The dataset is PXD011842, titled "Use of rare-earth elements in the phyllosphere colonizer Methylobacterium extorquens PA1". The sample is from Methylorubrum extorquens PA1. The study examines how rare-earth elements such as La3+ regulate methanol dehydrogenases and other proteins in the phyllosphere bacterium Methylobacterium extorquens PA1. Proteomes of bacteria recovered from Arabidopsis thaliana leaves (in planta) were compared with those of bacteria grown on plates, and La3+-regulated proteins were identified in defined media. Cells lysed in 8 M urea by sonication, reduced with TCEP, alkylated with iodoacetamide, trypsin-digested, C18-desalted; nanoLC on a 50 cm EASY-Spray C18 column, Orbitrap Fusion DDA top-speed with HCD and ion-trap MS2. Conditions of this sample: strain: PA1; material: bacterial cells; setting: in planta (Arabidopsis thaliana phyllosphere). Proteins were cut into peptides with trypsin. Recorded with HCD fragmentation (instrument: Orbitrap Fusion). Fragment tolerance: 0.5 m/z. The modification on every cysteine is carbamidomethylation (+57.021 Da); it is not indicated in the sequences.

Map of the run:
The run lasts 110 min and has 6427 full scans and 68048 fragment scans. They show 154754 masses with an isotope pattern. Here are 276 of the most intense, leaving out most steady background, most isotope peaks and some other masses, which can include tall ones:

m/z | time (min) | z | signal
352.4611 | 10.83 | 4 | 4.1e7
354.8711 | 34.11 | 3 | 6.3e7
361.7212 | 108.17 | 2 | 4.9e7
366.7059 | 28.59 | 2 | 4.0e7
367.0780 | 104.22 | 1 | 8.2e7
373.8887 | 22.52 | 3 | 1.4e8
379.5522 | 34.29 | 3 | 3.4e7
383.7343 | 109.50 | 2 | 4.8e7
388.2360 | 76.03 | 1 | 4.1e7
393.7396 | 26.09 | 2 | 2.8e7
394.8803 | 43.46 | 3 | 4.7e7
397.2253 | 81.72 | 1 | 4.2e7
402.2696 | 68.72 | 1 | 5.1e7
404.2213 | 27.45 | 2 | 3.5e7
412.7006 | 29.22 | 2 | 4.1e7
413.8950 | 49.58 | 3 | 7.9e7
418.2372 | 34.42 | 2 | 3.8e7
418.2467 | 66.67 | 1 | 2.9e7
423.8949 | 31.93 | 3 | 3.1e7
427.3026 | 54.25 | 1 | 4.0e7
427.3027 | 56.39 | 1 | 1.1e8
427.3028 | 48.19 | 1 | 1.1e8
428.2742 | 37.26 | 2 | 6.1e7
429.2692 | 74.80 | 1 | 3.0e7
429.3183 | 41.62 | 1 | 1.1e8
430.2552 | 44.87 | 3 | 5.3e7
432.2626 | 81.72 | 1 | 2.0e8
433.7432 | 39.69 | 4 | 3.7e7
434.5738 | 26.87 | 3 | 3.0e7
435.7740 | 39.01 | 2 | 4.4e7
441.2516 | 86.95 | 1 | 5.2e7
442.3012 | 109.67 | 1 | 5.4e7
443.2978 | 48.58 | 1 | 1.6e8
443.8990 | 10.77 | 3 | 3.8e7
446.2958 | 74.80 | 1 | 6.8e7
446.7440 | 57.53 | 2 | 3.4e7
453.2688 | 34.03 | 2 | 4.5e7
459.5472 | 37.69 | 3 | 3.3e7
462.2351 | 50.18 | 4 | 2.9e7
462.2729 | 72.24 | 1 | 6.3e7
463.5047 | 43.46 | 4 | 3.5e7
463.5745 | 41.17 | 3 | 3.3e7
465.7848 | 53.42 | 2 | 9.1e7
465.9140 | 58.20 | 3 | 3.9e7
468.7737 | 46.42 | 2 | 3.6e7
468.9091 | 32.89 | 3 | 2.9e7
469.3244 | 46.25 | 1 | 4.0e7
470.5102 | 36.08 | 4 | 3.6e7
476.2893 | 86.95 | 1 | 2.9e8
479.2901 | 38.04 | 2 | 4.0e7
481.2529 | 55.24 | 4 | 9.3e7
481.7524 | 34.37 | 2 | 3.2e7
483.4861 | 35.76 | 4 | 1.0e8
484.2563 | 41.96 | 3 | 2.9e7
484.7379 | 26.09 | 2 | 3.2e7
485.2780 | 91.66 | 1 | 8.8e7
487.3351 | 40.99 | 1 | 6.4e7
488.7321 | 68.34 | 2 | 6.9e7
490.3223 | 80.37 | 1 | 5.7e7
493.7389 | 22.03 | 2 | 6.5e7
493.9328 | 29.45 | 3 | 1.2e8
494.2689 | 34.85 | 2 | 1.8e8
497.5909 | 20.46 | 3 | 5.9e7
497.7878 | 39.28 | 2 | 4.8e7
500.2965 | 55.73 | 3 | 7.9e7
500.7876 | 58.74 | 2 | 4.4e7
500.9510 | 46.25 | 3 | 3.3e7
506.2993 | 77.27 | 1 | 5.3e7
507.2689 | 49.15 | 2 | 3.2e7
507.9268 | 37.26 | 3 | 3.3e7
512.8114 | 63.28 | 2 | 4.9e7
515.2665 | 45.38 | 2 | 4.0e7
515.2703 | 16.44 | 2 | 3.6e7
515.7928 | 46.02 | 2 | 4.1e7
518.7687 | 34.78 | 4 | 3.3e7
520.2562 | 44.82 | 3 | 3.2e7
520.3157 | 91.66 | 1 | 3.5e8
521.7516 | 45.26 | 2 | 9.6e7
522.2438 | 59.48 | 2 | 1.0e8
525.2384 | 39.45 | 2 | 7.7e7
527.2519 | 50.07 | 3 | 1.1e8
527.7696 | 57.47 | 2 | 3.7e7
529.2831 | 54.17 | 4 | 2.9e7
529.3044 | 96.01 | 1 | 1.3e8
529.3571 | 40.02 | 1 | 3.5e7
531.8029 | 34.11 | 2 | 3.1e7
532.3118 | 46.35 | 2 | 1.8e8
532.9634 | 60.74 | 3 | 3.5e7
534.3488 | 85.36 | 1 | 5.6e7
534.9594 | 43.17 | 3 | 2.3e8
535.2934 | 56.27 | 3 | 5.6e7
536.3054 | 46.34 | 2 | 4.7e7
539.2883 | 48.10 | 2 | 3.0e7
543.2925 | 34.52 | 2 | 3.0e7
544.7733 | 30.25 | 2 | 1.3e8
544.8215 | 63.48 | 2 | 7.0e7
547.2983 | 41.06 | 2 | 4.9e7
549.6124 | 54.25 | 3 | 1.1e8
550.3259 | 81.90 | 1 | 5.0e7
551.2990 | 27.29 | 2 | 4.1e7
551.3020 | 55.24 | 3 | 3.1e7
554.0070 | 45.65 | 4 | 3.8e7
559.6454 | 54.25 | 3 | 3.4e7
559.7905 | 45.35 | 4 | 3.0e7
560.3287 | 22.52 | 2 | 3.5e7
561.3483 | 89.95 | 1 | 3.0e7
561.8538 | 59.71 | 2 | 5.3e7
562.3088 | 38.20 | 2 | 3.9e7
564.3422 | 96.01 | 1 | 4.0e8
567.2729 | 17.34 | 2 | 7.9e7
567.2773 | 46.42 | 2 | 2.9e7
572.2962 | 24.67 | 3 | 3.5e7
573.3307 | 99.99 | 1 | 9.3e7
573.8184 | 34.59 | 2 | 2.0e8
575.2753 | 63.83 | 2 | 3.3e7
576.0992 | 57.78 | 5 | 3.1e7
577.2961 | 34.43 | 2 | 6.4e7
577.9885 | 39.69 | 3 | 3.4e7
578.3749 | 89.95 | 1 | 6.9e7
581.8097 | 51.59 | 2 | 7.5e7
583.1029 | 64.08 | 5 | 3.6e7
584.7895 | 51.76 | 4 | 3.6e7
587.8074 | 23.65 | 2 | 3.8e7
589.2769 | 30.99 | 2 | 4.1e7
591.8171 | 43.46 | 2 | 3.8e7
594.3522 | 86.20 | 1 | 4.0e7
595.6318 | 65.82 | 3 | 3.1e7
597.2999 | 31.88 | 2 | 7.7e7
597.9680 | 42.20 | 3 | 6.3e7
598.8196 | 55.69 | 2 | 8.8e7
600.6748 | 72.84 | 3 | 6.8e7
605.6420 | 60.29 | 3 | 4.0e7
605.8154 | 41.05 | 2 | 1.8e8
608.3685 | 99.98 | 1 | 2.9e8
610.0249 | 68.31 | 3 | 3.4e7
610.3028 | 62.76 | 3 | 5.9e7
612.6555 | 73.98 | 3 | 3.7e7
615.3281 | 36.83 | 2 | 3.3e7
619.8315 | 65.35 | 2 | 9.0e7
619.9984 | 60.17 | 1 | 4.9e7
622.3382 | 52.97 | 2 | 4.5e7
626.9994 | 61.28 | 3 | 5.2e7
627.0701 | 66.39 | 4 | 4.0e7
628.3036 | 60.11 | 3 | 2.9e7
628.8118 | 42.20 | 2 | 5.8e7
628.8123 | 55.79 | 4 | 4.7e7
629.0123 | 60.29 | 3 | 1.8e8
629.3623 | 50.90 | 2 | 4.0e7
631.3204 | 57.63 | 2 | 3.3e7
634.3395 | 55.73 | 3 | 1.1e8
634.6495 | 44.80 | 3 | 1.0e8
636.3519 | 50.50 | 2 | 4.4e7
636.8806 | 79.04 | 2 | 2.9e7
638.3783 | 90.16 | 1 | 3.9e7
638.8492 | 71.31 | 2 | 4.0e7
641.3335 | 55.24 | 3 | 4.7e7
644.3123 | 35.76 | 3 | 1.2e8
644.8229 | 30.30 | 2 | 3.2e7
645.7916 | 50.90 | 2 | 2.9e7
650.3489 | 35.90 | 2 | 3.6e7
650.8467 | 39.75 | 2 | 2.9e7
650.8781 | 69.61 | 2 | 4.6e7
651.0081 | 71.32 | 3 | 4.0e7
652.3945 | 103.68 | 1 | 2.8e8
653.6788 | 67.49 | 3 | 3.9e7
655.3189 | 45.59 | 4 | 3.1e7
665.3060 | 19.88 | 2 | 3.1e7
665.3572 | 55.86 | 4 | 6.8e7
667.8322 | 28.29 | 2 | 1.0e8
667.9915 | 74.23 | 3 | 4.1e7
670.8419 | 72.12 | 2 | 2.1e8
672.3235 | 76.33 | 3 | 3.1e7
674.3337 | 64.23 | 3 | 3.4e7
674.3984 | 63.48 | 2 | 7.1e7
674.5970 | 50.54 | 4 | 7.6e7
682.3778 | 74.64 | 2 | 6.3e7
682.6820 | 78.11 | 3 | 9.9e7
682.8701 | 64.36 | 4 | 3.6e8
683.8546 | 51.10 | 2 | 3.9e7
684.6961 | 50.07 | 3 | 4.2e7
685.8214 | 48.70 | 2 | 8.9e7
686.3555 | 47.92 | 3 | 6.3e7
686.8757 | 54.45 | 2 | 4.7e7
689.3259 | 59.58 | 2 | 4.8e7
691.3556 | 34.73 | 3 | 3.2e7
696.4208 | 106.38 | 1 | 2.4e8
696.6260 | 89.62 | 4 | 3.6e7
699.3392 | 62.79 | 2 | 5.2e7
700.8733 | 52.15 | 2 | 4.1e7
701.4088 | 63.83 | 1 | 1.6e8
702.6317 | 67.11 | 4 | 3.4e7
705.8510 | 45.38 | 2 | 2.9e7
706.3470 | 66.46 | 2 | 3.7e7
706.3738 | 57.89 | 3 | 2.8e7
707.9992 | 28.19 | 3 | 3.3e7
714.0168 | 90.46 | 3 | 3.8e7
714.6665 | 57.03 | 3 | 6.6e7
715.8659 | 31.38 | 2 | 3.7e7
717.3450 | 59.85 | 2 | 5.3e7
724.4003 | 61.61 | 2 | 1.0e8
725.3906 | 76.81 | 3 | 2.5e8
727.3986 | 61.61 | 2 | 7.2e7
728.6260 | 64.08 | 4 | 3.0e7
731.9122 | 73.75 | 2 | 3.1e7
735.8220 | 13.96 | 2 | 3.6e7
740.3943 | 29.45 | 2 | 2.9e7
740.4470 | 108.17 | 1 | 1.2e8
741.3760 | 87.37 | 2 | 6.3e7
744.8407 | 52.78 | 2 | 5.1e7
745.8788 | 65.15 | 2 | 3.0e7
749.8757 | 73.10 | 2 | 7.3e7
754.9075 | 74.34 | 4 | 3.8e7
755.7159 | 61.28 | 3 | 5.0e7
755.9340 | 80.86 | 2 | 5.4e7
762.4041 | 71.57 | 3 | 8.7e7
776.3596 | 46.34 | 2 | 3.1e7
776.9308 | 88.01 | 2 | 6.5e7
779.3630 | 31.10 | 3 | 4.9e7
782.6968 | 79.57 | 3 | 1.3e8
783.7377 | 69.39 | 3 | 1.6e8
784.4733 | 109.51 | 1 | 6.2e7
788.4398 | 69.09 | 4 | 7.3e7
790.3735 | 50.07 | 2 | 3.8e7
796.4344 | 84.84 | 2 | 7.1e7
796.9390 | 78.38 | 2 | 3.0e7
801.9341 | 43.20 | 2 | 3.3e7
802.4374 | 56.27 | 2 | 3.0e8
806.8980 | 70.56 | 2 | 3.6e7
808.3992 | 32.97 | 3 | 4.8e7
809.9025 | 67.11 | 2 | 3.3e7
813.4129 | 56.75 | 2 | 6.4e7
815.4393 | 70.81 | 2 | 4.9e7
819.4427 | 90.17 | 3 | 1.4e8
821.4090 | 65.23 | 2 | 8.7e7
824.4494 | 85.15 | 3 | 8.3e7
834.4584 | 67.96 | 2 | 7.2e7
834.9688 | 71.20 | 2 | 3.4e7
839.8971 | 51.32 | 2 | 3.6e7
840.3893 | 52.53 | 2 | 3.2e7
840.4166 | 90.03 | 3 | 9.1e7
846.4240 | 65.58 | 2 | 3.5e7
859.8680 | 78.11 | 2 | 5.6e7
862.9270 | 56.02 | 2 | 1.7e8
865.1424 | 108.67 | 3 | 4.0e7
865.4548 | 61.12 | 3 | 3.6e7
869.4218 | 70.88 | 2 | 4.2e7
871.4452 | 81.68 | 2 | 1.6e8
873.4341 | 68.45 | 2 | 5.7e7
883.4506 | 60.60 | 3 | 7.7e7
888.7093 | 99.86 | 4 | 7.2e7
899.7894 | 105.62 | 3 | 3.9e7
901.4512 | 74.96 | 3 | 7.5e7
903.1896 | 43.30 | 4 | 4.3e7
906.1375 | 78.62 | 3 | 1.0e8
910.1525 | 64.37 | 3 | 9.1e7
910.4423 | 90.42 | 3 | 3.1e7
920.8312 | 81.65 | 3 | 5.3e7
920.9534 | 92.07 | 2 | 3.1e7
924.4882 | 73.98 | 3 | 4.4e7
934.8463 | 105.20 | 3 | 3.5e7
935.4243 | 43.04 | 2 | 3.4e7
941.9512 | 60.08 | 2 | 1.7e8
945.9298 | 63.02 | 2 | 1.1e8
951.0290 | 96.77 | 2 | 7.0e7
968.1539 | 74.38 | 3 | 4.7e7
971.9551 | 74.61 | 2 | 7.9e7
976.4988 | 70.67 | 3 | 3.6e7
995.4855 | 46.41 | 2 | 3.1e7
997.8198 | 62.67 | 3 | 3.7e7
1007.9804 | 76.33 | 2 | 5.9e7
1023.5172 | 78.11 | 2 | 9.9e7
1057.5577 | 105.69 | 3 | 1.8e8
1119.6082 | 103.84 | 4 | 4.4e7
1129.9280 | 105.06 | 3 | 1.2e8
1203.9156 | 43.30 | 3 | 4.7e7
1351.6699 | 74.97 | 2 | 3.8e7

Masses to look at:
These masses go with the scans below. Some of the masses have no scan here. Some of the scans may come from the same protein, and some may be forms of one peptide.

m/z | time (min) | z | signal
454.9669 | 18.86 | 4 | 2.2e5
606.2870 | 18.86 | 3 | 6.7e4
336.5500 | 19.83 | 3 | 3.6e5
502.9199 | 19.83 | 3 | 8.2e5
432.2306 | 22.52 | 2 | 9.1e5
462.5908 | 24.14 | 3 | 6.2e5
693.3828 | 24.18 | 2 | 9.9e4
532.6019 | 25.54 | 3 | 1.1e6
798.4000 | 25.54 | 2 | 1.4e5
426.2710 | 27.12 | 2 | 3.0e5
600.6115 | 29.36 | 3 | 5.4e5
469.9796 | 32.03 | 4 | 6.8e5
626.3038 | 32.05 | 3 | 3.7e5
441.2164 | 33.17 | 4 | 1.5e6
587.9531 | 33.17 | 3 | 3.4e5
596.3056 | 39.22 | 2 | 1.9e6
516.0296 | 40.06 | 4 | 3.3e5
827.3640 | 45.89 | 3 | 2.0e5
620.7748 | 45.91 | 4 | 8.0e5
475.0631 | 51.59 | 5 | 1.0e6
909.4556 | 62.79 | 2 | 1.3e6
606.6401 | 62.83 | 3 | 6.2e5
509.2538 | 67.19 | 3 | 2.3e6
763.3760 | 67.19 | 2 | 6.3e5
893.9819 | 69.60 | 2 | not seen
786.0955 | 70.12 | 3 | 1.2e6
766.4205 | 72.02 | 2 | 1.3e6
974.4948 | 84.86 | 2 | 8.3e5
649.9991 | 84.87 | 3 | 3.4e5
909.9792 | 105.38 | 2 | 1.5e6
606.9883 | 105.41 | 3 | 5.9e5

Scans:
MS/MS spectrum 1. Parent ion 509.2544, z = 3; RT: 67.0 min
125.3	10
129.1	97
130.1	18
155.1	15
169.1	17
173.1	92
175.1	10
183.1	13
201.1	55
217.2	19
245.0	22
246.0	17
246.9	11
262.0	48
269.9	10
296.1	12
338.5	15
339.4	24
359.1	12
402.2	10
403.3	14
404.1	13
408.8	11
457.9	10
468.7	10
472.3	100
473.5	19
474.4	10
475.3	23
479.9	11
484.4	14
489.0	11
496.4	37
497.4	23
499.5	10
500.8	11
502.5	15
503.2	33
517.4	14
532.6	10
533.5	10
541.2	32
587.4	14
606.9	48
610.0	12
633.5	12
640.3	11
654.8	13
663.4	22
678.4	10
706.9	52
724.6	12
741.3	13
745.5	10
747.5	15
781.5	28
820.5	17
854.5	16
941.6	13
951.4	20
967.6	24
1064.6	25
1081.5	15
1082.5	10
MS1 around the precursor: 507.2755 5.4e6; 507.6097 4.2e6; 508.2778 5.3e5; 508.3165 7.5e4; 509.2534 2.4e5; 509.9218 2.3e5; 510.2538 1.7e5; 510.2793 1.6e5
Fragment ions: 262.0 y2 +KD; 472.3 y4 +PL; 587.4 y5 +D; 781.5 y7 +GH; 967.6 y8 +W; 484.4 y8^2; 1081.5 y9 +N; 541.2 y9^2; 606.9 y10^2 +M; 663.4 y11^2 +L; 706.9 y12^2 +S; 201.1 b2 +LS; 745.5 b6; 183.1 b2-18; 296.1 b3-18; 173.1 a2; 503.2 precursor-18^3; 1082.5 y9 M+1
First choice: LSLMNWGHDPLKD
Assignment confidence: 0.99
Not ruled out: -
Protein: DNA-binding protein (BK022_21500, A0A1S1P0C1, Methylorubrum extorquens)

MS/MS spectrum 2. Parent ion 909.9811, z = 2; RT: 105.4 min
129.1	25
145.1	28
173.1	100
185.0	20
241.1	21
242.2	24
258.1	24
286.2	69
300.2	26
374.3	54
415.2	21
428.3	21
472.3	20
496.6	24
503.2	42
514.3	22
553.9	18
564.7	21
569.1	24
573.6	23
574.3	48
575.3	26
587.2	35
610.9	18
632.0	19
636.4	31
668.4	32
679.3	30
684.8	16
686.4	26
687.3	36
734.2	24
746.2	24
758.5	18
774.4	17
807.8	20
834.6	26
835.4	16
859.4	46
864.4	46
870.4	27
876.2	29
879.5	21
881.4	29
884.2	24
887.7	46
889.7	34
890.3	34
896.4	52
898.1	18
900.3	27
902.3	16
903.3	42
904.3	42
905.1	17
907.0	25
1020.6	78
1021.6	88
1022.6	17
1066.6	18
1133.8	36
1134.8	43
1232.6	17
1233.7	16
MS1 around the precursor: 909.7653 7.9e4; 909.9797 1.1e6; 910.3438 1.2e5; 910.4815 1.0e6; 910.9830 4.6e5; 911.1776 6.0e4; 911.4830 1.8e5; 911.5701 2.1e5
Fragment ions: 374.3 y3 +VQK; 503.2 y4 +E; 574.3 y5 +A; 687.3 y6 +I; 1020.6 y9 +GEF; 1133.8 y10 +L; 1232.6 y11 +V; 859.4 y16^2; 173.1 b2 +TA; 286.2 b3 +L; 472.3 b5 +AD; 587.2 b6 +D; 686.4 b7 +V; 129.1 y1-18; 668.4 b7-18; 145.1 a2; 258.1 y2-17 or a3; 1233.7 y11 M+1
First choice: TALADDVLGEFIAEVQK
Assignment confidence: 0.99
Not ruled out: -
Protein: Parvulin-like PPIase (Mchl_5130, B7KUV5, Methylorubrum extorquens)

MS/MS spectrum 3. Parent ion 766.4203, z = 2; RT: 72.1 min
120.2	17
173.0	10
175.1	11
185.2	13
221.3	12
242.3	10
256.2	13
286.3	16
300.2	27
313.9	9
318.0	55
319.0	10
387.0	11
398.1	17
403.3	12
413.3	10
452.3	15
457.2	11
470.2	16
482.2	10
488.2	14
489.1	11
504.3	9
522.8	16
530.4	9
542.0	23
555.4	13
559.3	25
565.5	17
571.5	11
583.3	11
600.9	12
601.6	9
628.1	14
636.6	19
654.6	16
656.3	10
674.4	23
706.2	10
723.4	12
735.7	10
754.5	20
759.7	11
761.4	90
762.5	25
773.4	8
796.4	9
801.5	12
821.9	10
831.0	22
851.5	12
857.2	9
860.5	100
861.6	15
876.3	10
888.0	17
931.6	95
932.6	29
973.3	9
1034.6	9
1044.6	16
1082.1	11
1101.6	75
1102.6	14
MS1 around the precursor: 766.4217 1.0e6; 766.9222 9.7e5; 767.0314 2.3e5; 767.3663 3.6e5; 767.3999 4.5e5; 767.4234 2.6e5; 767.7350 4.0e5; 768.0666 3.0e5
Fragment ions: 559.3 y5; 674.4 y6 +D; 761.4 y7 +S; 860.5 y8 +V; 931.6 y9 +A; 1044.6 y10 +L; 1101.6 y11 +G; 318.0 b3 +TTD; 185.2 b2-18; 300.2 b3-18; 413.3 b4-18; 470.2 b5-18; 583.3 b6-18; 403.3 a4; 175.1 y1 or a2; 488.2 b5 or y4; 762.5 y7 M+1; 861.6 y8 M+1; 932.6 y9 M+1; 1102.6 y11 M+1
First choice: TTDLGLAVSDATVLR
Assignment confidence: 0.99
Not ruled out: -
Protein: Parvulin-like PPIase (Mchl_5130, B7KUV5, Methylorubrum extorquens)

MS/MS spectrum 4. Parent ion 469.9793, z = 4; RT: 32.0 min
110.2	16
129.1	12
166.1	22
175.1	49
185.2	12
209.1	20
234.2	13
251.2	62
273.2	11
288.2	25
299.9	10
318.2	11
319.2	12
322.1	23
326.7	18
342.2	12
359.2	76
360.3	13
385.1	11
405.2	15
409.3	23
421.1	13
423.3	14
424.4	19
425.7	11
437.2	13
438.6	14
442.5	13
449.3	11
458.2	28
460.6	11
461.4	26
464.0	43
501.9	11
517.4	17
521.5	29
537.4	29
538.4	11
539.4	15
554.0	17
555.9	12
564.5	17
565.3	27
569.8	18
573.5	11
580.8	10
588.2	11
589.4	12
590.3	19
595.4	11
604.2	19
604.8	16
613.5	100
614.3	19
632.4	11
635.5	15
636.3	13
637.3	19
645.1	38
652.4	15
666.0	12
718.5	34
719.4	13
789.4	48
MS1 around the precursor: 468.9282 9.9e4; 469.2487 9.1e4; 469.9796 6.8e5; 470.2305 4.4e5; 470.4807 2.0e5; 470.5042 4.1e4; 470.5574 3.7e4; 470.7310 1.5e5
Fragment ions: 175.1 y1 +R; 288.2 y2 +I; 359.2 y3 +A; 458.2 y4 +V; 589.4 y5 +M; 718.5 y6 +E; 789.4 y7 +A; 464.0 y8^2 +H; 521.5 y9^2 +D; 613.5 y11^2 +PS; 251.2 b2 +IH; 322.1 b3 +A; 423.3 b4 +T; 537.4 b5 +N; 652.4 b6 +D; 326.7 b6^2; 645.1 b12^2; 405.2 b4-18; 110.2 Imm-H; 360.3 y3 M+1; 538.4 b5 M+1; 719.4 y6 M+1
First choice: IHATNDPSDHAEMVAIR
Assignment confidence: 0.99
Not ruled out: -
Protein: Nucleoside deaminase (KEC54_17360, A0AAX3W9W5, Methylorubrum extorquens)

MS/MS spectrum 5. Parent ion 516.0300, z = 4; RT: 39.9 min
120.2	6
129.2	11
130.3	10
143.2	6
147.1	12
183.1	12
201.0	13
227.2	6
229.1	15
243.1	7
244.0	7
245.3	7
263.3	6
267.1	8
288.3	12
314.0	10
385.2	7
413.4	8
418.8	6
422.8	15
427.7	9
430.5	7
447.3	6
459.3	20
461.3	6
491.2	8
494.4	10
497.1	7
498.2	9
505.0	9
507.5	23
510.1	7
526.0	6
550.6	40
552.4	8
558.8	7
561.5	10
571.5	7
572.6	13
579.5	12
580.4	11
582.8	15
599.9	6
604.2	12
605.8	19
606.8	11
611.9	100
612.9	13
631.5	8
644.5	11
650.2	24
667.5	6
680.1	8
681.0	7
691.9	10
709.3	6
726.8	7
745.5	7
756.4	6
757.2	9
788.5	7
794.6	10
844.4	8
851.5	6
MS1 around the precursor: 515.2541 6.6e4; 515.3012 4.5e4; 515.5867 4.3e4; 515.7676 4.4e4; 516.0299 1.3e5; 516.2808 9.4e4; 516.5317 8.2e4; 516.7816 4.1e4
Fragment ions: 147.1 y1 +K; 745.5 y6; 844.4 y7 +V; 422.8 y7^2; 691.9 y12^2; 756.4 y13^2 +E; 505.0 y13^3; 550.6 y14^3 +H; 611.9 y16^3 +PS; 229.1 b2 +ID; 794.6 b14^2; 129.2 y1-18; 201.0 a2; 579.5 y10^2 or y15^3
First choice: IDPSHEKPLAEVRDEVVK
Assignment confidence: 0.99
Not ruled out: -
Protein: Parvulin-like PPIase (Mchl_5130, B7KUV5, Methylorubrum extorquens)

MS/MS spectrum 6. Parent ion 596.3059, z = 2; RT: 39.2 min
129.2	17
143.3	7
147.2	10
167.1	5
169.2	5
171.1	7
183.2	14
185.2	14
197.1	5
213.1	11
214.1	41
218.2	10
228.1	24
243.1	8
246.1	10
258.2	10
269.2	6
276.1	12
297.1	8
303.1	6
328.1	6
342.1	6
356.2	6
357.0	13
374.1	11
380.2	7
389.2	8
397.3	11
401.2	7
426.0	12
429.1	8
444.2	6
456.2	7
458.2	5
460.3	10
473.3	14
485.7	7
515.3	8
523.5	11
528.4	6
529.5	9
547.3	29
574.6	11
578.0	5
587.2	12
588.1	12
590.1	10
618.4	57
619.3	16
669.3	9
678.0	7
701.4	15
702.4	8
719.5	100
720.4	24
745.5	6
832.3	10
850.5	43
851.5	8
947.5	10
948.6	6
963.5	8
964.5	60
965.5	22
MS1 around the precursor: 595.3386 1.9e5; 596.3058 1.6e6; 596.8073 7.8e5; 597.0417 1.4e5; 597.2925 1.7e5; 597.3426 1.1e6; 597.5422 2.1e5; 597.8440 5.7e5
Fragment ions: 147.2 y1 +K; 276.1 y2 +E; 389.2 y3 +L; 460.3 y4 +A; 547.3 y5 +S; 618.4 y6 +A; 719.5 y7 +T; 850.5 y8 +M; 426.0 y8^2; 964.5 y9 +N; 129.2 b2 +GA; 228.1 b3 +V; 473.3 b5 +NM; 258.2 y2-18; 701.4 y7-18; 947.5 y9-17; 456.2 b5-17; 619.3 y6 M+1; 720.4 y7 M+1; 851.5 y8 M+1; 948.6 y9-17 M+1; 965.5 y9 M+1
First choice: GAVNMTASALEK
Assignment confidence: 0.99
Not ruled out: -
Protein: DNA-binding protein (BK022_21500, A0A1S1P0C1, Methylorubrum extorquens)

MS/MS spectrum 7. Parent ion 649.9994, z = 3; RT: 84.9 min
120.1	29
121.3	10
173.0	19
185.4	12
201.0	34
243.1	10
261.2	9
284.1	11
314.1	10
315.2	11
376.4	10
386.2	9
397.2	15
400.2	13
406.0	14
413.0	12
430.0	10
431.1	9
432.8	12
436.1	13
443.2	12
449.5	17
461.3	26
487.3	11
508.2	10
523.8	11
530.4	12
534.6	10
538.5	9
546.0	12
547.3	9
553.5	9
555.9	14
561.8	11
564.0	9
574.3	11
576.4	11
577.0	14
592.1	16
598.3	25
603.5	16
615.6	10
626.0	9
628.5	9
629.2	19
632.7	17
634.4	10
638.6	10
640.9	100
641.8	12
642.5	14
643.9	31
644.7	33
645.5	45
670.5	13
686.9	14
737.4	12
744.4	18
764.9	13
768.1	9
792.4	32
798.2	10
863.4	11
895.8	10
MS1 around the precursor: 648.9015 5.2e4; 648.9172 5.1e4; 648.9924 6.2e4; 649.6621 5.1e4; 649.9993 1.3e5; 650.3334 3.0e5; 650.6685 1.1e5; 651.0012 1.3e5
Fragment ions: 574.3 y5; 645.5 y6 +A; 792.4 y7 +F; 863.4 y8 +A; 553.5 y11^2 +GNA; 638.6 y13^2 +AV; 686.9 y14^2 +P; 201.0 b2 +AE; 314.1 b3 +L; 576.4 b5 +FD; 443.2 b4-18 or y4-18; 461.3 y4 or b4; 120.1 Imm-F
First choice: AELFDPAVGNAAFALEQGK
Assignment confidence: 0.99
Not ruled out: -
Protein: Parvulin-like PPIase (Mchl_5130, B7KUV5, Methylorubrum extorquens)

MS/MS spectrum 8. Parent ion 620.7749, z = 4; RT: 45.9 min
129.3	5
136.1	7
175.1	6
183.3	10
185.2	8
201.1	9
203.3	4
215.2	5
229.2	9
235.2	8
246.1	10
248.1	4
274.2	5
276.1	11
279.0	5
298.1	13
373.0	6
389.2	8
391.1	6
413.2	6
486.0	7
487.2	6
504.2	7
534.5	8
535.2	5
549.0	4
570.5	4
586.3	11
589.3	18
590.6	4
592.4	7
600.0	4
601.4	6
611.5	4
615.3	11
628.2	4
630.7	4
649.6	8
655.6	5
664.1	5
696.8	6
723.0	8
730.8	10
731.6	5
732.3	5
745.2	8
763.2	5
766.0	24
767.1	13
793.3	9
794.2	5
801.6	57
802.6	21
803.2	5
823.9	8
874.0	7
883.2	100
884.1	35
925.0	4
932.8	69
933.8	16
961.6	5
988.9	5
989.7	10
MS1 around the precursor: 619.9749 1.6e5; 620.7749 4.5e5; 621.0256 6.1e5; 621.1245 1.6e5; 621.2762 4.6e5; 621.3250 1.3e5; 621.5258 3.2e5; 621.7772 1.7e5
Fragment ions: 175.1 y1 +R; 766.0 y13^2; 801.6 y14^2 +A; 883.2 y15^2 +Y; 932.8 y16^2 +V; 229.2 b2 +LD; 504.2 b4 +DC; 201.1 a2; 589.3 a5 or y15^3; 136.1 Imm-Y
First choice: LDDCIVYASGRPCPMCHAAMR
Assignment confidence: 0.99
Not ruled out: -
Protein: Nucleoside deaminase (KEC54_17360, A0AAX3W9W5, Methylorubrum extorquens)

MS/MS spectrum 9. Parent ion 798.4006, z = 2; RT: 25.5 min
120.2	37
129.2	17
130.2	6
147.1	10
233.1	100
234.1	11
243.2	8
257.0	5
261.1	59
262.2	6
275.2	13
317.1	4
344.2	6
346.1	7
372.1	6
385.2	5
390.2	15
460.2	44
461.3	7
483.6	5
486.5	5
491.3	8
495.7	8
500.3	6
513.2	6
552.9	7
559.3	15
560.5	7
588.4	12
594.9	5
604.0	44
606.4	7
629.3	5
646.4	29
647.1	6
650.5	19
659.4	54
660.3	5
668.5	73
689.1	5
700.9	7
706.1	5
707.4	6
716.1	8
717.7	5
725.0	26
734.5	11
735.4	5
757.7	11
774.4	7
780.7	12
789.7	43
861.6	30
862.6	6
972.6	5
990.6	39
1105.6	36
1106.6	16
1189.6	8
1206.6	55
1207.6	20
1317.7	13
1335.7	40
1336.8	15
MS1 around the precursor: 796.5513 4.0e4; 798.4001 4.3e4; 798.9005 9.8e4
Fragment ions: 147.1 y1 +K; 275.2 y2 +K; 460.2 y4 +GQ; 559.3 y5 +V; 646.4 y6 +S; 774.4 y7 +Q; 861.6 y8 +S; 990.6 y9 +E; 495.7 y9^2; 1105.6 y10 +D; 1206.6 y11 +T; 604.0 y11^2; 1335.7 y12 +E; 668.5 y12^2; 725.0 y13^2 +L; 261.1 b2 +FL; 390.2 b3 +E; 491.3 b4 +T; 606.4 b5 +D; 385.2 y3-18; 629.3 y6-17; 972.6 y9-18; 1189.6 y11-17; 594.9 y11-18^2; 659.4 y12-18^2; 716.1 y13-18^2; 243.2 b2-18; 372.1 b3-18; 588.4 b5-18; 233.1 a2; 707.4 a6; 129.2 y1-18 or y2-18^2; 789.7 precursor-18^2; 461.3 y4 M+1; 862.6 y8 M+1; 1106.6 y10 M+1; 1207.6 y11 M+1; 1336.8 y12 M+1
First choice: FLETDESQSVGQKK
Assignment confidence: 0.99
Not ruled out: -
Protein: DNA-binding protein (BK022_21500, A0A1S1P0C1, Methylorubrum extorquens)

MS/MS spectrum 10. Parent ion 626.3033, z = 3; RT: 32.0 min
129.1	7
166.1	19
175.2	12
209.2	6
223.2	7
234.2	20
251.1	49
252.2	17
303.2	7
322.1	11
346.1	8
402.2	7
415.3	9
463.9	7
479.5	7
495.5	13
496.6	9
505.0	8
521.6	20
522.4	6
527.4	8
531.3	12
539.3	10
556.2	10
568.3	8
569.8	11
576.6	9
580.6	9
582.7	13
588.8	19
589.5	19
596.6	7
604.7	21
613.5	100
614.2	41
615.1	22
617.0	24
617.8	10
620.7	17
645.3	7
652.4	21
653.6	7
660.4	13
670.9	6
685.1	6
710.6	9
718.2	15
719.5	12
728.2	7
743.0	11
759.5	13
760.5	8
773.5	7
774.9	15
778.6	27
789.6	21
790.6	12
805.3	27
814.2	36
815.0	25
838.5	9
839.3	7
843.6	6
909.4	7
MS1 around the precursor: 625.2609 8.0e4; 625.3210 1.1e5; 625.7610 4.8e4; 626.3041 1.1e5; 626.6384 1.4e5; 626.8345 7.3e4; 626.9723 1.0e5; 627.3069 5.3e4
The same neutral mass as scan 4, in a different charge state and at about the same time. The peaks in common include that scan's b2, b6, y1, y5, y7, y8^2, y9^2 and y11^2.
Fragment ions: 175.2 y1 +R; 589.5 y5; 789.6 y7 +AE; 463.9 y8^2 +H; 521.6 y9^2 +D; 613.5 y11^2 +PS; 670.9 y12^2 +D; 728.2 y13^2 +N; 778.6 y14^2 +T; 814.2 y15^2 +A; 588.8 y16^3 +H; 251.1 b2 +IH; 652.4 b6; 580.6 b11^2; 710.6 b13^2 +EM; 223.2 a2; 620.7 precursor-18^3; 653.6 b6 M+1; 790.6 y7 M+1
First choice: IHATNDPSDHAEMVAIR
Assignment confidence: 0.99
Not ruled out: -
Protein: Nucleoside deaminase (KEC54_17360, A0AAX3W9W5, Methylorubrum extorquens)

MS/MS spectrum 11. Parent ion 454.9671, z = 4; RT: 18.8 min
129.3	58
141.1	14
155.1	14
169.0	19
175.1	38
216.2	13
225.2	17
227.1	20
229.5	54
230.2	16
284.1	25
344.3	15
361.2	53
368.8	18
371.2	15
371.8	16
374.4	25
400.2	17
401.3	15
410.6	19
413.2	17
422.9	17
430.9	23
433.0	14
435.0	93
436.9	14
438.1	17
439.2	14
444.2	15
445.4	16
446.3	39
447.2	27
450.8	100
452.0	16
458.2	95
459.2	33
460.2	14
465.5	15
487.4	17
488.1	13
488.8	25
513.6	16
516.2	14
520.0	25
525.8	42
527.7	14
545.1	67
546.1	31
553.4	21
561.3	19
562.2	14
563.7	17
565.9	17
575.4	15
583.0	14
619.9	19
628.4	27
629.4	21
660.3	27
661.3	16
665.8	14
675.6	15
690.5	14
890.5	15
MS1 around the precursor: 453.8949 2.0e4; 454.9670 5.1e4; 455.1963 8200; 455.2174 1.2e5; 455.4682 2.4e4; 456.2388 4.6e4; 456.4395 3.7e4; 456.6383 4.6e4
Fragment ions: 175.1 y1 +R; 361.2 y2 +W; 458.2 y3 +P; 229.5 y3^2; 545.1 y4 +S; 660.3 y5 +D; 890.5 y7 +TE; 553.4 y9^2 +SK; 525.8 y13^3; 400.2 b8^2; 169.0 b2-17; 459.2 y3 M+1; 546.1 y4 M+1
First choice: QGGPEDKSKTEDSPWR
Assignment confidence: 0.99
Not ruled out: -
Protein: DNA-binding protein (BK022_21500, A0A1S1P0C1, Methylorubrum extorquens)

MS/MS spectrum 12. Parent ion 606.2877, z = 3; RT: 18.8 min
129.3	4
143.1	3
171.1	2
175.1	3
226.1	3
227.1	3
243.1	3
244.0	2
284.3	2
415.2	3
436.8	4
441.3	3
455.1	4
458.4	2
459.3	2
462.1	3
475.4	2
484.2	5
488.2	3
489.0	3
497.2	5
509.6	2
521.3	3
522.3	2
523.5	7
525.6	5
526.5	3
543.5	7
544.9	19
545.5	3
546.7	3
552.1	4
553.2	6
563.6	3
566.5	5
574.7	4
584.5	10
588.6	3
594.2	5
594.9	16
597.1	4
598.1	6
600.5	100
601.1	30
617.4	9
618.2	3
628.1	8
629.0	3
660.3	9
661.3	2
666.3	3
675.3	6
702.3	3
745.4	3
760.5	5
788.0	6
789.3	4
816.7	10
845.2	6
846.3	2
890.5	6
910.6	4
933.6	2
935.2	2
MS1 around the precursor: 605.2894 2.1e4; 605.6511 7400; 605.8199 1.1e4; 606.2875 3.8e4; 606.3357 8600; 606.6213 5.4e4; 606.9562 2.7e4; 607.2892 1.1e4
Same neutral mass as scan 11, at another charge and at about the same time. Recurring here: scan 11's y1, y3, y5 and y7.
Fragment ions: 175.1 y1 +R; 458.4 y3 +PW; 660.3 y5 +DS; 890.5 y7 +TE; 617.4 y10^2 +KSK; 788.0 y13^2 +PED; 816.7 y14^2 +G; 243.1 b3 +QGG; 584.5 b6 +PED; 600.5 precursor-18^3; 661.3 y5 M+1
First choice: QGGPEDKSKTEDSPWR
Assignment confidence: 0.99
Not ruled out: -
Protein: DNA-binding protein (BK022_21500, A0A1S1P0C1, Methylorubrum extorquens)

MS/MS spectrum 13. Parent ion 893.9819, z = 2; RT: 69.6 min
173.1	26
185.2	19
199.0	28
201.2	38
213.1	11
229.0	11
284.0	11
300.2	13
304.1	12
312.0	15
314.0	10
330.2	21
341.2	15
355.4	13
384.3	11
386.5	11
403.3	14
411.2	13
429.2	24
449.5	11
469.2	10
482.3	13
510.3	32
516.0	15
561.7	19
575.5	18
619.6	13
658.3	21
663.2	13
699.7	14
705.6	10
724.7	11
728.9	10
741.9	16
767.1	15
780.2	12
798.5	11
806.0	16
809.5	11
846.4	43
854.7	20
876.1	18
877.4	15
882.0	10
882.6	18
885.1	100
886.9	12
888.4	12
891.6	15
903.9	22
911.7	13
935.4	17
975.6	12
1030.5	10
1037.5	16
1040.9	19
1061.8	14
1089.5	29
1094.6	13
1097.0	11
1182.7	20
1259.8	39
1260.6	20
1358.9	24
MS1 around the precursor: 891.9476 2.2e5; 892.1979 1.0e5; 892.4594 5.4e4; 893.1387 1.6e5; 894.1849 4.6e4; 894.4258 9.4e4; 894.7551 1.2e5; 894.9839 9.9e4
Fragment ions: 304.1 y2 +ER; 403.3 y3 +V; 846.4 y8; 975.6 y9 +E; 1089.5 y10 +N; 1259.8 y12 +GL; 1358.9 y13 +V; 201.2 b2 +TV; 330.2 b3 +E; 429.2 b4 +V; 312.0 b3-18; 411.2 b4-18; 510.3 b5-18; 173.1 a2; 885.1 precursor-18^2; 1260.6 y12 M+1
First choice: TVEVVGLNEASATLVER
Assignment confidence: 0.99
Not ruled out: -
Protein: SulP family inorganic anion transporter (KEC54_20545, A0AAX3WBK8, Methylorubrum extorquens)

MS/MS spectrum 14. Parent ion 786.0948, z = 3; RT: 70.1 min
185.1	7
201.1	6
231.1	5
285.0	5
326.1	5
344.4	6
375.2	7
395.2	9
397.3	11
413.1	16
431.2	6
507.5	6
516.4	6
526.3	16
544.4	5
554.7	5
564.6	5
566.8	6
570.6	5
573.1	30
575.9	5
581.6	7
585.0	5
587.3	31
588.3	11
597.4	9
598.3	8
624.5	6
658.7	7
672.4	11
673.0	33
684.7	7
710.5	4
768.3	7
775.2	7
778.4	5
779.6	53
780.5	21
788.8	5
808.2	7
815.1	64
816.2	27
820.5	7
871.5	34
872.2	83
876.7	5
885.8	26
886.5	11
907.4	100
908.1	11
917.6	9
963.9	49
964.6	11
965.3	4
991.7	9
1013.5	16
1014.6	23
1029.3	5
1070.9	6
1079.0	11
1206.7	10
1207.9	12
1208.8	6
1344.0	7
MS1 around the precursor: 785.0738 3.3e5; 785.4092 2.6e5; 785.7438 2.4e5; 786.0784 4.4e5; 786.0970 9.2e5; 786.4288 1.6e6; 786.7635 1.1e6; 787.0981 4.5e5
Fragment ions: 573.1 y11^2; 673.0 y13^2 +AE; 779.6 y15^2 +NV; 815.1 y16^2 +A; 871.5 y17^2 +L; 581.6 y17^3; 907.4 y18^2 +A; 963.9 y19^2 +L; 1079.0 y21^2 +TE; 201.1 b2 +EA; 431.2 b4 +TE; 872.2 b17^2; 1013.5 y9-17; 413.1 b4-18; 526.3 b5-18; 710.5 b7-18; 587.3 a6; 597.4 b6-18 or y6-17
First choice: EATELALANVAEGGRPYGAVIVR
Assignment confidence: 0.45
Not ruled out: EATEIALANVAEGGRPYGAVIVR (0.45)
Leucine and isoleucine cannot be told apart here.
Protein: Nucleoside deaminase (KEC54_17360, A0AAX3W9W5, Methylorubrum extorquens)

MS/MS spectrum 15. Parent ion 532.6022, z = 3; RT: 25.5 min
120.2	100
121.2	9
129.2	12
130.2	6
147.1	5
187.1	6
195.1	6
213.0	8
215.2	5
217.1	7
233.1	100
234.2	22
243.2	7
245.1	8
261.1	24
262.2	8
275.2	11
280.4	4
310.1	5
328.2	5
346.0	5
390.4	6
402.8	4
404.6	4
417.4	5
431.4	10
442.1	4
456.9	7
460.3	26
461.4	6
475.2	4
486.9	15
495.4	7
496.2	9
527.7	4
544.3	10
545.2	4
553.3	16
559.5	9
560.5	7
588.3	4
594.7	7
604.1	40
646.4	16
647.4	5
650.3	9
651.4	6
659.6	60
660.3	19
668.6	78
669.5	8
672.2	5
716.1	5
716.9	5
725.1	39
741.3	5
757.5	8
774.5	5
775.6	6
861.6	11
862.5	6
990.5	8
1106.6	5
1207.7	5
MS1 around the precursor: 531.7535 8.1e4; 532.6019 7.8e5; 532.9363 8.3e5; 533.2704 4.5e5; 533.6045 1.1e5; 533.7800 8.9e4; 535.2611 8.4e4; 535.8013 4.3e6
Same neutral mass as scan 9, in a different charge state and at about the same time. Recurring here: that scan's y6, y7, y8, y9, y9^2, y11^2, y12^2 and y13^2.
Fragment ions: 147.1 y1 +K; 275.2 y2 +K; 460.3 y4 +GQ; 559.5 y5 +V; 280.4 y5^2; 646.4 y6 +S; 774.5 y7 +Q; 861.6 y8 +S; 431.4 y8^2; 990.5 y9 +E; 496.2 y9^2; 553.3 y10^2 +D; 604.1 y11^2 +T; 668.6 y12^2 +E; 725.1 y13^2 +L; 261.1 b2 +FL; 486.9 y9-18^2; 544.3 y10-18^2; 659.6 y12-18^2; 243.2 b2-18; 233.1 a2; 129.2 y1-18 or y2-18^2; 120.2 Imm-F; 461.4 y4 M+1; 647.4 y6 M+1; 862.5 y8 M+1
First choice: FLETDESQSVGQKK
Assignment confidence: 0.99
Not ruled out: -
Protein: DNA-binding protein (BK022_21500, A0A1S1P0C1, Methylorubrum extorquens)

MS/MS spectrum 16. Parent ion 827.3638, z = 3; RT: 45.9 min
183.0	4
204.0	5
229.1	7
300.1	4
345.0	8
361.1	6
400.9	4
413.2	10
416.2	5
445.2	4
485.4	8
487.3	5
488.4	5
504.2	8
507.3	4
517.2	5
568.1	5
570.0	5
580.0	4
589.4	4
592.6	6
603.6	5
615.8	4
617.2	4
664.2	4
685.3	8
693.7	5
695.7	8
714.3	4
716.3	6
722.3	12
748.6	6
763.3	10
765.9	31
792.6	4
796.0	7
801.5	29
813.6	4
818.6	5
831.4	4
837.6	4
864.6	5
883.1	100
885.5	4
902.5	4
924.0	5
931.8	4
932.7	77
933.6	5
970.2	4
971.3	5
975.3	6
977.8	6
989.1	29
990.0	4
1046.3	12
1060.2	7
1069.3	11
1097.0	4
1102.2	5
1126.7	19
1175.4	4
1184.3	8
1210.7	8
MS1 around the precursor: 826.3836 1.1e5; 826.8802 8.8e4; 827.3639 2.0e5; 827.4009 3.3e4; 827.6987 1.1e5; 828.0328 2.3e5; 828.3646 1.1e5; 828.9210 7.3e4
The same neutral mass as scan 8, at another charge and at about the same time. The peaks in common include scan 8's b2, b4, y13^2, y14^2, y15^2 and y16^2.
Fragment ions: 615.8 y10^2; 722.3 y12^2 +GR; 765.9 y13^2 +S; 801.5 y14^2 +A; 883.1 y15^2 +Y; 932.7 y16^2 +V; 989.1 y17^2 +I; 1069.3 y18^2 +C; 1126.7 y19^2 +D; 1184.3 y20^2 +D; 229.1 b2 +LD; 504.2 b4 +DC; 617.2 b5 +I; 716.3 b6 +V
First choice: LDDCIVYASGRPCPMCHAAMR
Assignment confidence: 0.99
Not ruled out: -
Protein: Nucleoside deaminase (KEC54_17360, A0AAX3W9W5, Methylorubrum extorquens)

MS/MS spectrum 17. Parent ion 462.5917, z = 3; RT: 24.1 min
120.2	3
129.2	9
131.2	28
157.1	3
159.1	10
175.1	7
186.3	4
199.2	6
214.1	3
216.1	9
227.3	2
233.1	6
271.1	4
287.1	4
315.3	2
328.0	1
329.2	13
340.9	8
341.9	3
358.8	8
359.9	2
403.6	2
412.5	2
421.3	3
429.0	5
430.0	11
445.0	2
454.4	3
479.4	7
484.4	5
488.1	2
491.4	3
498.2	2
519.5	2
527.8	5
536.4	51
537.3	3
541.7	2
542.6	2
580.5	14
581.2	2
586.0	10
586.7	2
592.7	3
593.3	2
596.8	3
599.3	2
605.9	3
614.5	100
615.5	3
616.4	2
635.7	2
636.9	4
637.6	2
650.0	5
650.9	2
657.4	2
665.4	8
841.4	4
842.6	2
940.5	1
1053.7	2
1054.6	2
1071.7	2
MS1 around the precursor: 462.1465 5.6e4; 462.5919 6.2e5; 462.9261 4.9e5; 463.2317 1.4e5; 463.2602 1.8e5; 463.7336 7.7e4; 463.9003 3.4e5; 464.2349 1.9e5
Fragment ions: 175.1 y1 +R; 430.0 y7^2; 479.4 y8^2 +V; 1071.7 y9 +N; 536.4 y9^2; 586.0 y10^2 +V; 614.5 y11^2 +G; 650.0 y12^2 +A; 159.1 b2 +SA; 216.1 b3 +G; 131.2 a2
First choice: SAGVNVNQTALRR
Assignment confidence: 0.99
Not ruled out: -
Protein: Parvulin-like PPIase (Mchl_5130, B7KUV5, Methylorubrum extorquens)

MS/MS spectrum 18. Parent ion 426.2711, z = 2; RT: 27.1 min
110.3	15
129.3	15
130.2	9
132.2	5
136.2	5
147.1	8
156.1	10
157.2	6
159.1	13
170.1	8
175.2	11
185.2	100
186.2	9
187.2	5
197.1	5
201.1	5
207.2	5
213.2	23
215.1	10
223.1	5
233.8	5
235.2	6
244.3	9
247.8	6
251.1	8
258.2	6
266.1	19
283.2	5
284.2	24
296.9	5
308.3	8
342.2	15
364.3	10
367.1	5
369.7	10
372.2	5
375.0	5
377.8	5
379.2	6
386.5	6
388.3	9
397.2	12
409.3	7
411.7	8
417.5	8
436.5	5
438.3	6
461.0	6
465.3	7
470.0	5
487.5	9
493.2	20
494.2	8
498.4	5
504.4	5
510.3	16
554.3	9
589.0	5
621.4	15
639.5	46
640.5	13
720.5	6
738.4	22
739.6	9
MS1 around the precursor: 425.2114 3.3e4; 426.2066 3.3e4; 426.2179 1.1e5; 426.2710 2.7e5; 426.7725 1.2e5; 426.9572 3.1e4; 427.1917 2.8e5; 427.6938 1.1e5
Fragment ions: 147.1 y1 +K; 284.2 y2 +H; 397.2 y3 +L; 510.3 y4 +I; 639.5 y5 +E; 738.4 y6 +V; 369.7 y6^2; 213.2 b2 +IV; 342.2 b3 +E; 266.1 y2-18; 379.2 y3-18; 621.4 y5-18; 720.5 y6-18; 185.2 a2; 640.5 y5 M+1
First choice: IVEILHK
Assignment confidence: 0.99
Not ruled out: -
Protein: DNA-binding protein (BK022_21500, A0A1S1P0C1, Methylorubrum extorquens)

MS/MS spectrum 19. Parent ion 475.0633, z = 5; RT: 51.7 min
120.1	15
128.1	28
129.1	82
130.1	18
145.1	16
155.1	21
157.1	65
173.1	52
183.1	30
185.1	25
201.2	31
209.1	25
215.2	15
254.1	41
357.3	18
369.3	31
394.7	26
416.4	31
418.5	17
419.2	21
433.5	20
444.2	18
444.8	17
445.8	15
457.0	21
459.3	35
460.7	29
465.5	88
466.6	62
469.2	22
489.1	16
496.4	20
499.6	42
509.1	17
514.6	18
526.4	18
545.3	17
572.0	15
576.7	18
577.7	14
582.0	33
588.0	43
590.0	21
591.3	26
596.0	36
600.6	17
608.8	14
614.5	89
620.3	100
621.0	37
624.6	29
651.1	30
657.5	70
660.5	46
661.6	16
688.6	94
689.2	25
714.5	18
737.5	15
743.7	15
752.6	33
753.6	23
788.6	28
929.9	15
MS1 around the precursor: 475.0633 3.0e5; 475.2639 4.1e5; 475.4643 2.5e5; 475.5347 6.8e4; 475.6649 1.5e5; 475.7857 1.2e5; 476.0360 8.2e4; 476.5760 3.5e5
Fragment ions: 416.4 y3 +IRK; 545.3 y4 +E; 660.5 y5 +D; 788.6 y6 +K; 509.1 y8^2 +EV; 688.6 y11^2 +PFD; 752.6 y12^2 +K; 588.0 y15^3 +GTV; 929.9 y16^2 +P; 620.3 y16^3; 201.2 b2 +VT; 621.0 b12^2; 129.1 y1-18; 173.1 a2; 120.1 Imm-F; 661.6 y5 M+1
First choice: VTAIEPGTVKPFDEVKDEIRK
Assignment confidence: 0.99
Not ruled out: -
Protein: Parvulin-like PPIase (Mchl_5130, B7KUV5, Methylorubrum extorquens)

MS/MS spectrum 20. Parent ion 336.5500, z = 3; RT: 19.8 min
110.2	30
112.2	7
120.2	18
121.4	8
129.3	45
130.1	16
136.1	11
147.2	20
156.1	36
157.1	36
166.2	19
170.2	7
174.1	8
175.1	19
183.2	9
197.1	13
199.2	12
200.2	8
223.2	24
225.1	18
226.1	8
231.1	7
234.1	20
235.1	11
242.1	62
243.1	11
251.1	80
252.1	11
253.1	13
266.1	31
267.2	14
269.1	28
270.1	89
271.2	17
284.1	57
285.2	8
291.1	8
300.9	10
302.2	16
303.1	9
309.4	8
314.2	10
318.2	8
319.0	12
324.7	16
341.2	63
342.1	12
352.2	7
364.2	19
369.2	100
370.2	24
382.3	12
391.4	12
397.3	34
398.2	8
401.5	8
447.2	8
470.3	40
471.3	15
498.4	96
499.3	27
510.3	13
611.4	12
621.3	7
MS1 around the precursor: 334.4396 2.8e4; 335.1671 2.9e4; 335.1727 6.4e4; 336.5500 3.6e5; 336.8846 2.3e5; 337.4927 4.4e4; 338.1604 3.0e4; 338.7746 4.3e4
Compared with scan 18, the neutral mass is about 156.10 Da heavier. Recurring here: that scan's y1, y2, y3 and y4. Shifted by that mass: that scan's b2 to 369.2 (b3 here), b3 to 498.4 (b4 here).
Fragment ions: 147.2 y1 +K; 284.1 y2 +H; 397.3 y3 +L; 510.3 y4 +I; 270.1 b2 +RI; 369.2 b3 +V; 498.4 b4 +E; 611.4 b5 +I; 266.1 y2-18; 621.3 y5-18; 352.2 b3-17; 242.1 a2; 341.2 a3; 129.3 a1 or y1-18; 110.2 Imm-H; 370.2 b3 M+1; 398.2 y3 M+1; 499.3 b4 M+1
First choice: RIVEILHK
Assignment confidence: 0.99
Not ruled out: -
Protein: DNA-binding protein (BK022_21500, A0A1S1P0C1, Methylorubrum extorquens)

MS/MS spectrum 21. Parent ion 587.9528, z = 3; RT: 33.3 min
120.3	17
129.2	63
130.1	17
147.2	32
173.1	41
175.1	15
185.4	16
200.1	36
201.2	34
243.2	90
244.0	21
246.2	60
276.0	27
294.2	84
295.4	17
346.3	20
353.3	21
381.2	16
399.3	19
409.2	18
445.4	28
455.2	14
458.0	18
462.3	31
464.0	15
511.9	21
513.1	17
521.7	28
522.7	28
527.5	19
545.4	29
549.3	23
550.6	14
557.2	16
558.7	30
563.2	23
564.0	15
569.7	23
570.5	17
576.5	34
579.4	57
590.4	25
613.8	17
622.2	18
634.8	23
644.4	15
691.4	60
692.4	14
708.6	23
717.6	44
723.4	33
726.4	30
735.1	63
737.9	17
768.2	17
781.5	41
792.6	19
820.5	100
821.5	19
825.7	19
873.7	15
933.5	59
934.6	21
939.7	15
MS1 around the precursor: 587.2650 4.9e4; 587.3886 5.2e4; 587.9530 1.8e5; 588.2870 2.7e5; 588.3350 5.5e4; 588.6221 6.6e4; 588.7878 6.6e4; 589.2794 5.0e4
Fragment ions: 147.2 y1 +K; 294.2 y2 +F; 409.2 y3 +D; 723.4 y5 +WK; 717.6 y11^2; 781.5 y12^2 +K; 464.0 b8^2; 735.1 b12^2; 129.2 y1-18; 173.1 a2
First choice: AEKDDHETIWKDFK
Assignment confidence: 0.99
Not ruled out: -
Protein: DNA-binding protein (BK022_21500, A0A1S1P0C1, Methylorubrum extorquens)

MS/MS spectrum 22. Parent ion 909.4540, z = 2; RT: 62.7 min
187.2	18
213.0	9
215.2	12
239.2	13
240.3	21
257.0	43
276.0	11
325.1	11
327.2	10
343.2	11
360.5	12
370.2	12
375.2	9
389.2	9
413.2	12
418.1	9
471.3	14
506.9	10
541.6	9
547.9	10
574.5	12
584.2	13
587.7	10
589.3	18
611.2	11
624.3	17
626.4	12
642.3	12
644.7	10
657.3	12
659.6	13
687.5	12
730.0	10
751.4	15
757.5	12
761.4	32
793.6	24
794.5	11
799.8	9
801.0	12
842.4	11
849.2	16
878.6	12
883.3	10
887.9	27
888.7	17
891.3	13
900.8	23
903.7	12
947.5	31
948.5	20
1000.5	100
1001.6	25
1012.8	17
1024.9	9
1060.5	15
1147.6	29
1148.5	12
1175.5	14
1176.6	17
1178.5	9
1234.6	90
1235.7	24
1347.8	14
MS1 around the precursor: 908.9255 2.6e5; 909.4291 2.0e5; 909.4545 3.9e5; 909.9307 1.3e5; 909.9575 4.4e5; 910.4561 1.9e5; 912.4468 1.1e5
Fragment ions: 375.2 y3 +EAR; 1000.5 y10; 1147.6 y11 +F; 574.5 y11^2; 1234.6 y12 +S; 215.2 b2 +TI; 343.2 b3 +Q; 471.3 b4 +Q; 584.2 b5 +I; 642.3 y7-17; 187.2 a2; 900.8 precursor-18^2; 1001.6 y10 M+1; 1148.5 y11 M+1; 1235.7 y12 M+1
First choice: TIQQISFPDEAAAAEAR
Assignment confidence: 0.99
Not ruled out: -
Protein: Parvulin-like PPIase (Mchl_5130, B7KUV5, Methylorubrum extorquens)

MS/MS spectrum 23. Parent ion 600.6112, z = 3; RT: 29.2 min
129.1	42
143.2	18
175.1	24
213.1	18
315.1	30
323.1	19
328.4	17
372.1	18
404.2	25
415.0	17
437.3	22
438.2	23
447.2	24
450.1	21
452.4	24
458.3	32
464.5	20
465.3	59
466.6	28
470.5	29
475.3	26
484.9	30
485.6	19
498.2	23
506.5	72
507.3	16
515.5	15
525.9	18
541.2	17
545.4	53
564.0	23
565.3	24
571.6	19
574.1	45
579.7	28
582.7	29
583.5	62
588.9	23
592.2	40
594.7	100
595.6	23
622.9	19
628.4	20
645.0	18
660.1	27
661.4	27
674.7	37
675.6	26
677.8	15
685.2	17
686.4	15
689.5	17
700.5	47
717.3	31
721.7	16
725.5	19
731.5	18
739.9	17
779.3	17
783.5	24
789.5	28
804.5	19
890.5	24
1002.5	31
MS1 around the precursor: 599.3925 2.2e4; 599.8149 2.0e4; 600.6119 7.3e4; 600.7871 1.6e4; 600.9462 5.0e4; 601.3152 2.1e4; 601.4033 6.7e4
Compared with scan 11, this peptide measures about 17.03 Da lighter. The peaks in common include scan 11's y1, y3, y4, y7 and y13^3.
Fragment ions: 175.1 y1 +R; 458.3 y3 +PW; 545.4 y4 +S; 789.5 y6 +ED; 890.5 y7 +T; 674.7 y11^2; 525.9 y13^3 +PE; 323.1 b4; 452.4 b5 +E; 506.5 b10^2; 628.4 b12^2 +ED; 804.5 b15-18^2; 594.7 precursor-18^3
First choice: (pyro)-QGGPEDKSKTEDSPWR
Assignment confidence: 0.99
Not ruled out: -
Protein: DNA-binding protein (BK022_21500, A0A1S1P0C1, Methylorubrum extorquens)

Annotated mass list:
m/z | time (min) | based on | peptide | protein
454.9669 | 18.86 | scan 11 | QGGPEDKSKTEDSPWR | DNA-binding protein (A0A1S1P0C1)
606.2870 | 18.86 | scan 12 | QGGPEDKSKTEDSPWR | DNA-binding protein (A0A1S1P0C1)
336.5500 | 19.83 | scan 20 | RIVEILHK | DNA-binding protein (A0A1S1P0C1)
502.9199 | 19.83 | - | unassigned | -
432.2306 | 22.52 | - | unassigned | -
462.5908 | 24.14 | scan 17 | SAGVNVNQTALRR | Parvulin-like PPIase (B7KUV5)
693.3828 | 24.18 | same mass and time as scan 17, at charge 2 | SAGVNVNQTALRR | Parvulin-like PPIase (B7KUV5)
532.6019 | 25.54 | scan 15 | FLETDESQSVGQKK | DNA-binding protein (A0A1S1P0C1)
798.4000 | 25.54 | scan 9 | FLETDESQSVGQKK | DNA-binding protein (A0A1S1P0C1)
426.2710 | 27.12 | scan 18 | IVEILHK | DNA-binding protein (A0A1S1P0C1)
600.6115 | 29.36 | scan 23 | (pyro)-QGGPEDKSKTEDSPWR | DNA-binding protein (A0A1S1P0C1)
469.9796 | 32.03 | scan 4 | IHATNDPSDHAEMVAIR | Nucleoside deaminase (A0AAX3W9W5)
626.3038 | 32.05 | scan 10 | IHATNDPSDHAEMVAIR | Nucleoside deaminase (A0AAX3W9W5)
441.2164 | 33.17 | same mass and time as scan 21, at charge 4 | AEKDDHETIWKDFK | DNA-binding protein (A0A1S1P0C1)
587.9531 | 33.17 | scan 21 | AEKDDHETIWKDFK | DNA-binding protein (A0A1S1P0C1)
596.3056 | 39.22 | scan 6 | GAVNMTASALEK | DNA-binding protein (A0A1S1P0C1)
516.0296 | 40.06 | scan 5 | IDPSHEKPLAEVRDEVVK | Parvulin-like PPIase (B7KUV5)
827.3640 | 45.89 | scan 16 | LDDCIVYASGRPCPMCHAAMR | Nucleoside deaminase (A0AAX3W9W5)
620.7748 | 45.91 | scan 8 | LDDCIVYASGRPCPMCHAAMR | Nucleoside deaminase (A0AAX3W9W5)
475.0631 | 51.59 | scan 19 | VTAIEPGTVKPFDEVKDEIRK | Parvulin-like PPIase (B7KUV5)
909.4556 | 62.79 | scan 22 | TIQQISFPDEAAAAEAR | Parvulin-like PPIase (B7KUV5)
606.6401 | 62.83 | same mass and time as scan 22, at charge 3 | TIQQISFPDEAAAAEAR | Parvulin-like PPIase (B7KUV5)
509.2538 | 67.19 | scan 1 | LSLMNWGHDPLKD | DNA-binding protein (A0A1S1P0C1)
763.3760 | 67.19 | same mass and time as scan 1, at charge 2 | LSLMNWGHDPLKD | DNA-binding protein (A0A1S1P0C1)
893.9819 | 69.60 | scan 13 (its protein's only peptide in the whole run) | TVEVVGLNEASATLVER | SulP family inorganic anion transporter (A0AAX3WBK8) (rests on one peptide)
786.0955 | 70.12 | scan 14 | EATELALANVAEGGRPYGAVIVR (I or L uncertain) | Nucleoside deaminase (A0AAX3W9W5)
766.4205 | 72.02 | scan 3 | TTDLGLAVSDATVLR | Parvulin-like PPIase (B7KUV5)
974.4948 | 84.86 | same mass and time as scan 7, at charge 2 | AELFDPAVGNAAFALEQGK | Parvulin-like PPIase (B7KUV5)
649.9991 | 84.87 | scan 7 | AELFDPAVGNAAFALEQGK | Parvulin-like PPIase (B7KUV5)
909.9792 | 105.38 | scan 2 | TALADDVLGEFIAEVQK | Parvulin-like PPIase (B7KUV5)
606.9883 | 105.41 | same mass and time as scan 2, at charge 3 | TALADDVLGEFIAEVQK | Parvulin-like PPIase (B7KUV5)

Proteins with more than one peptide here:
- Scans 1, 6, 9, 11, 12, 15, 18, 20, 21 and 23: 7 peptides of DNA-binding protein (BK022_21500, A0A1S1P0C1, Methylorubrum extorquens). These scans cover residues 2-41, 54-61 and 87-115 of its 115 residues.
- Scans 2, 3, 5, 7, 17, 19 and 22: 7 peptides of Parvulin-like PPIase (Mchl_5130, B7KUV5, Methylorubrum extorquens). These scans cover residues 106-120, 274-290, 322-340, 356-376, 474-491 and 599-628 of its 634 residues.
- Scans 4, 8, 10, 14 and 16: 3 peptides of Nucleoside deaminase (KEC54_17360, A0AAX3W9W5, Methylorubrum extorquens). These scans cover residues 10-32, 44-60 and 71-91 of its 153 residues.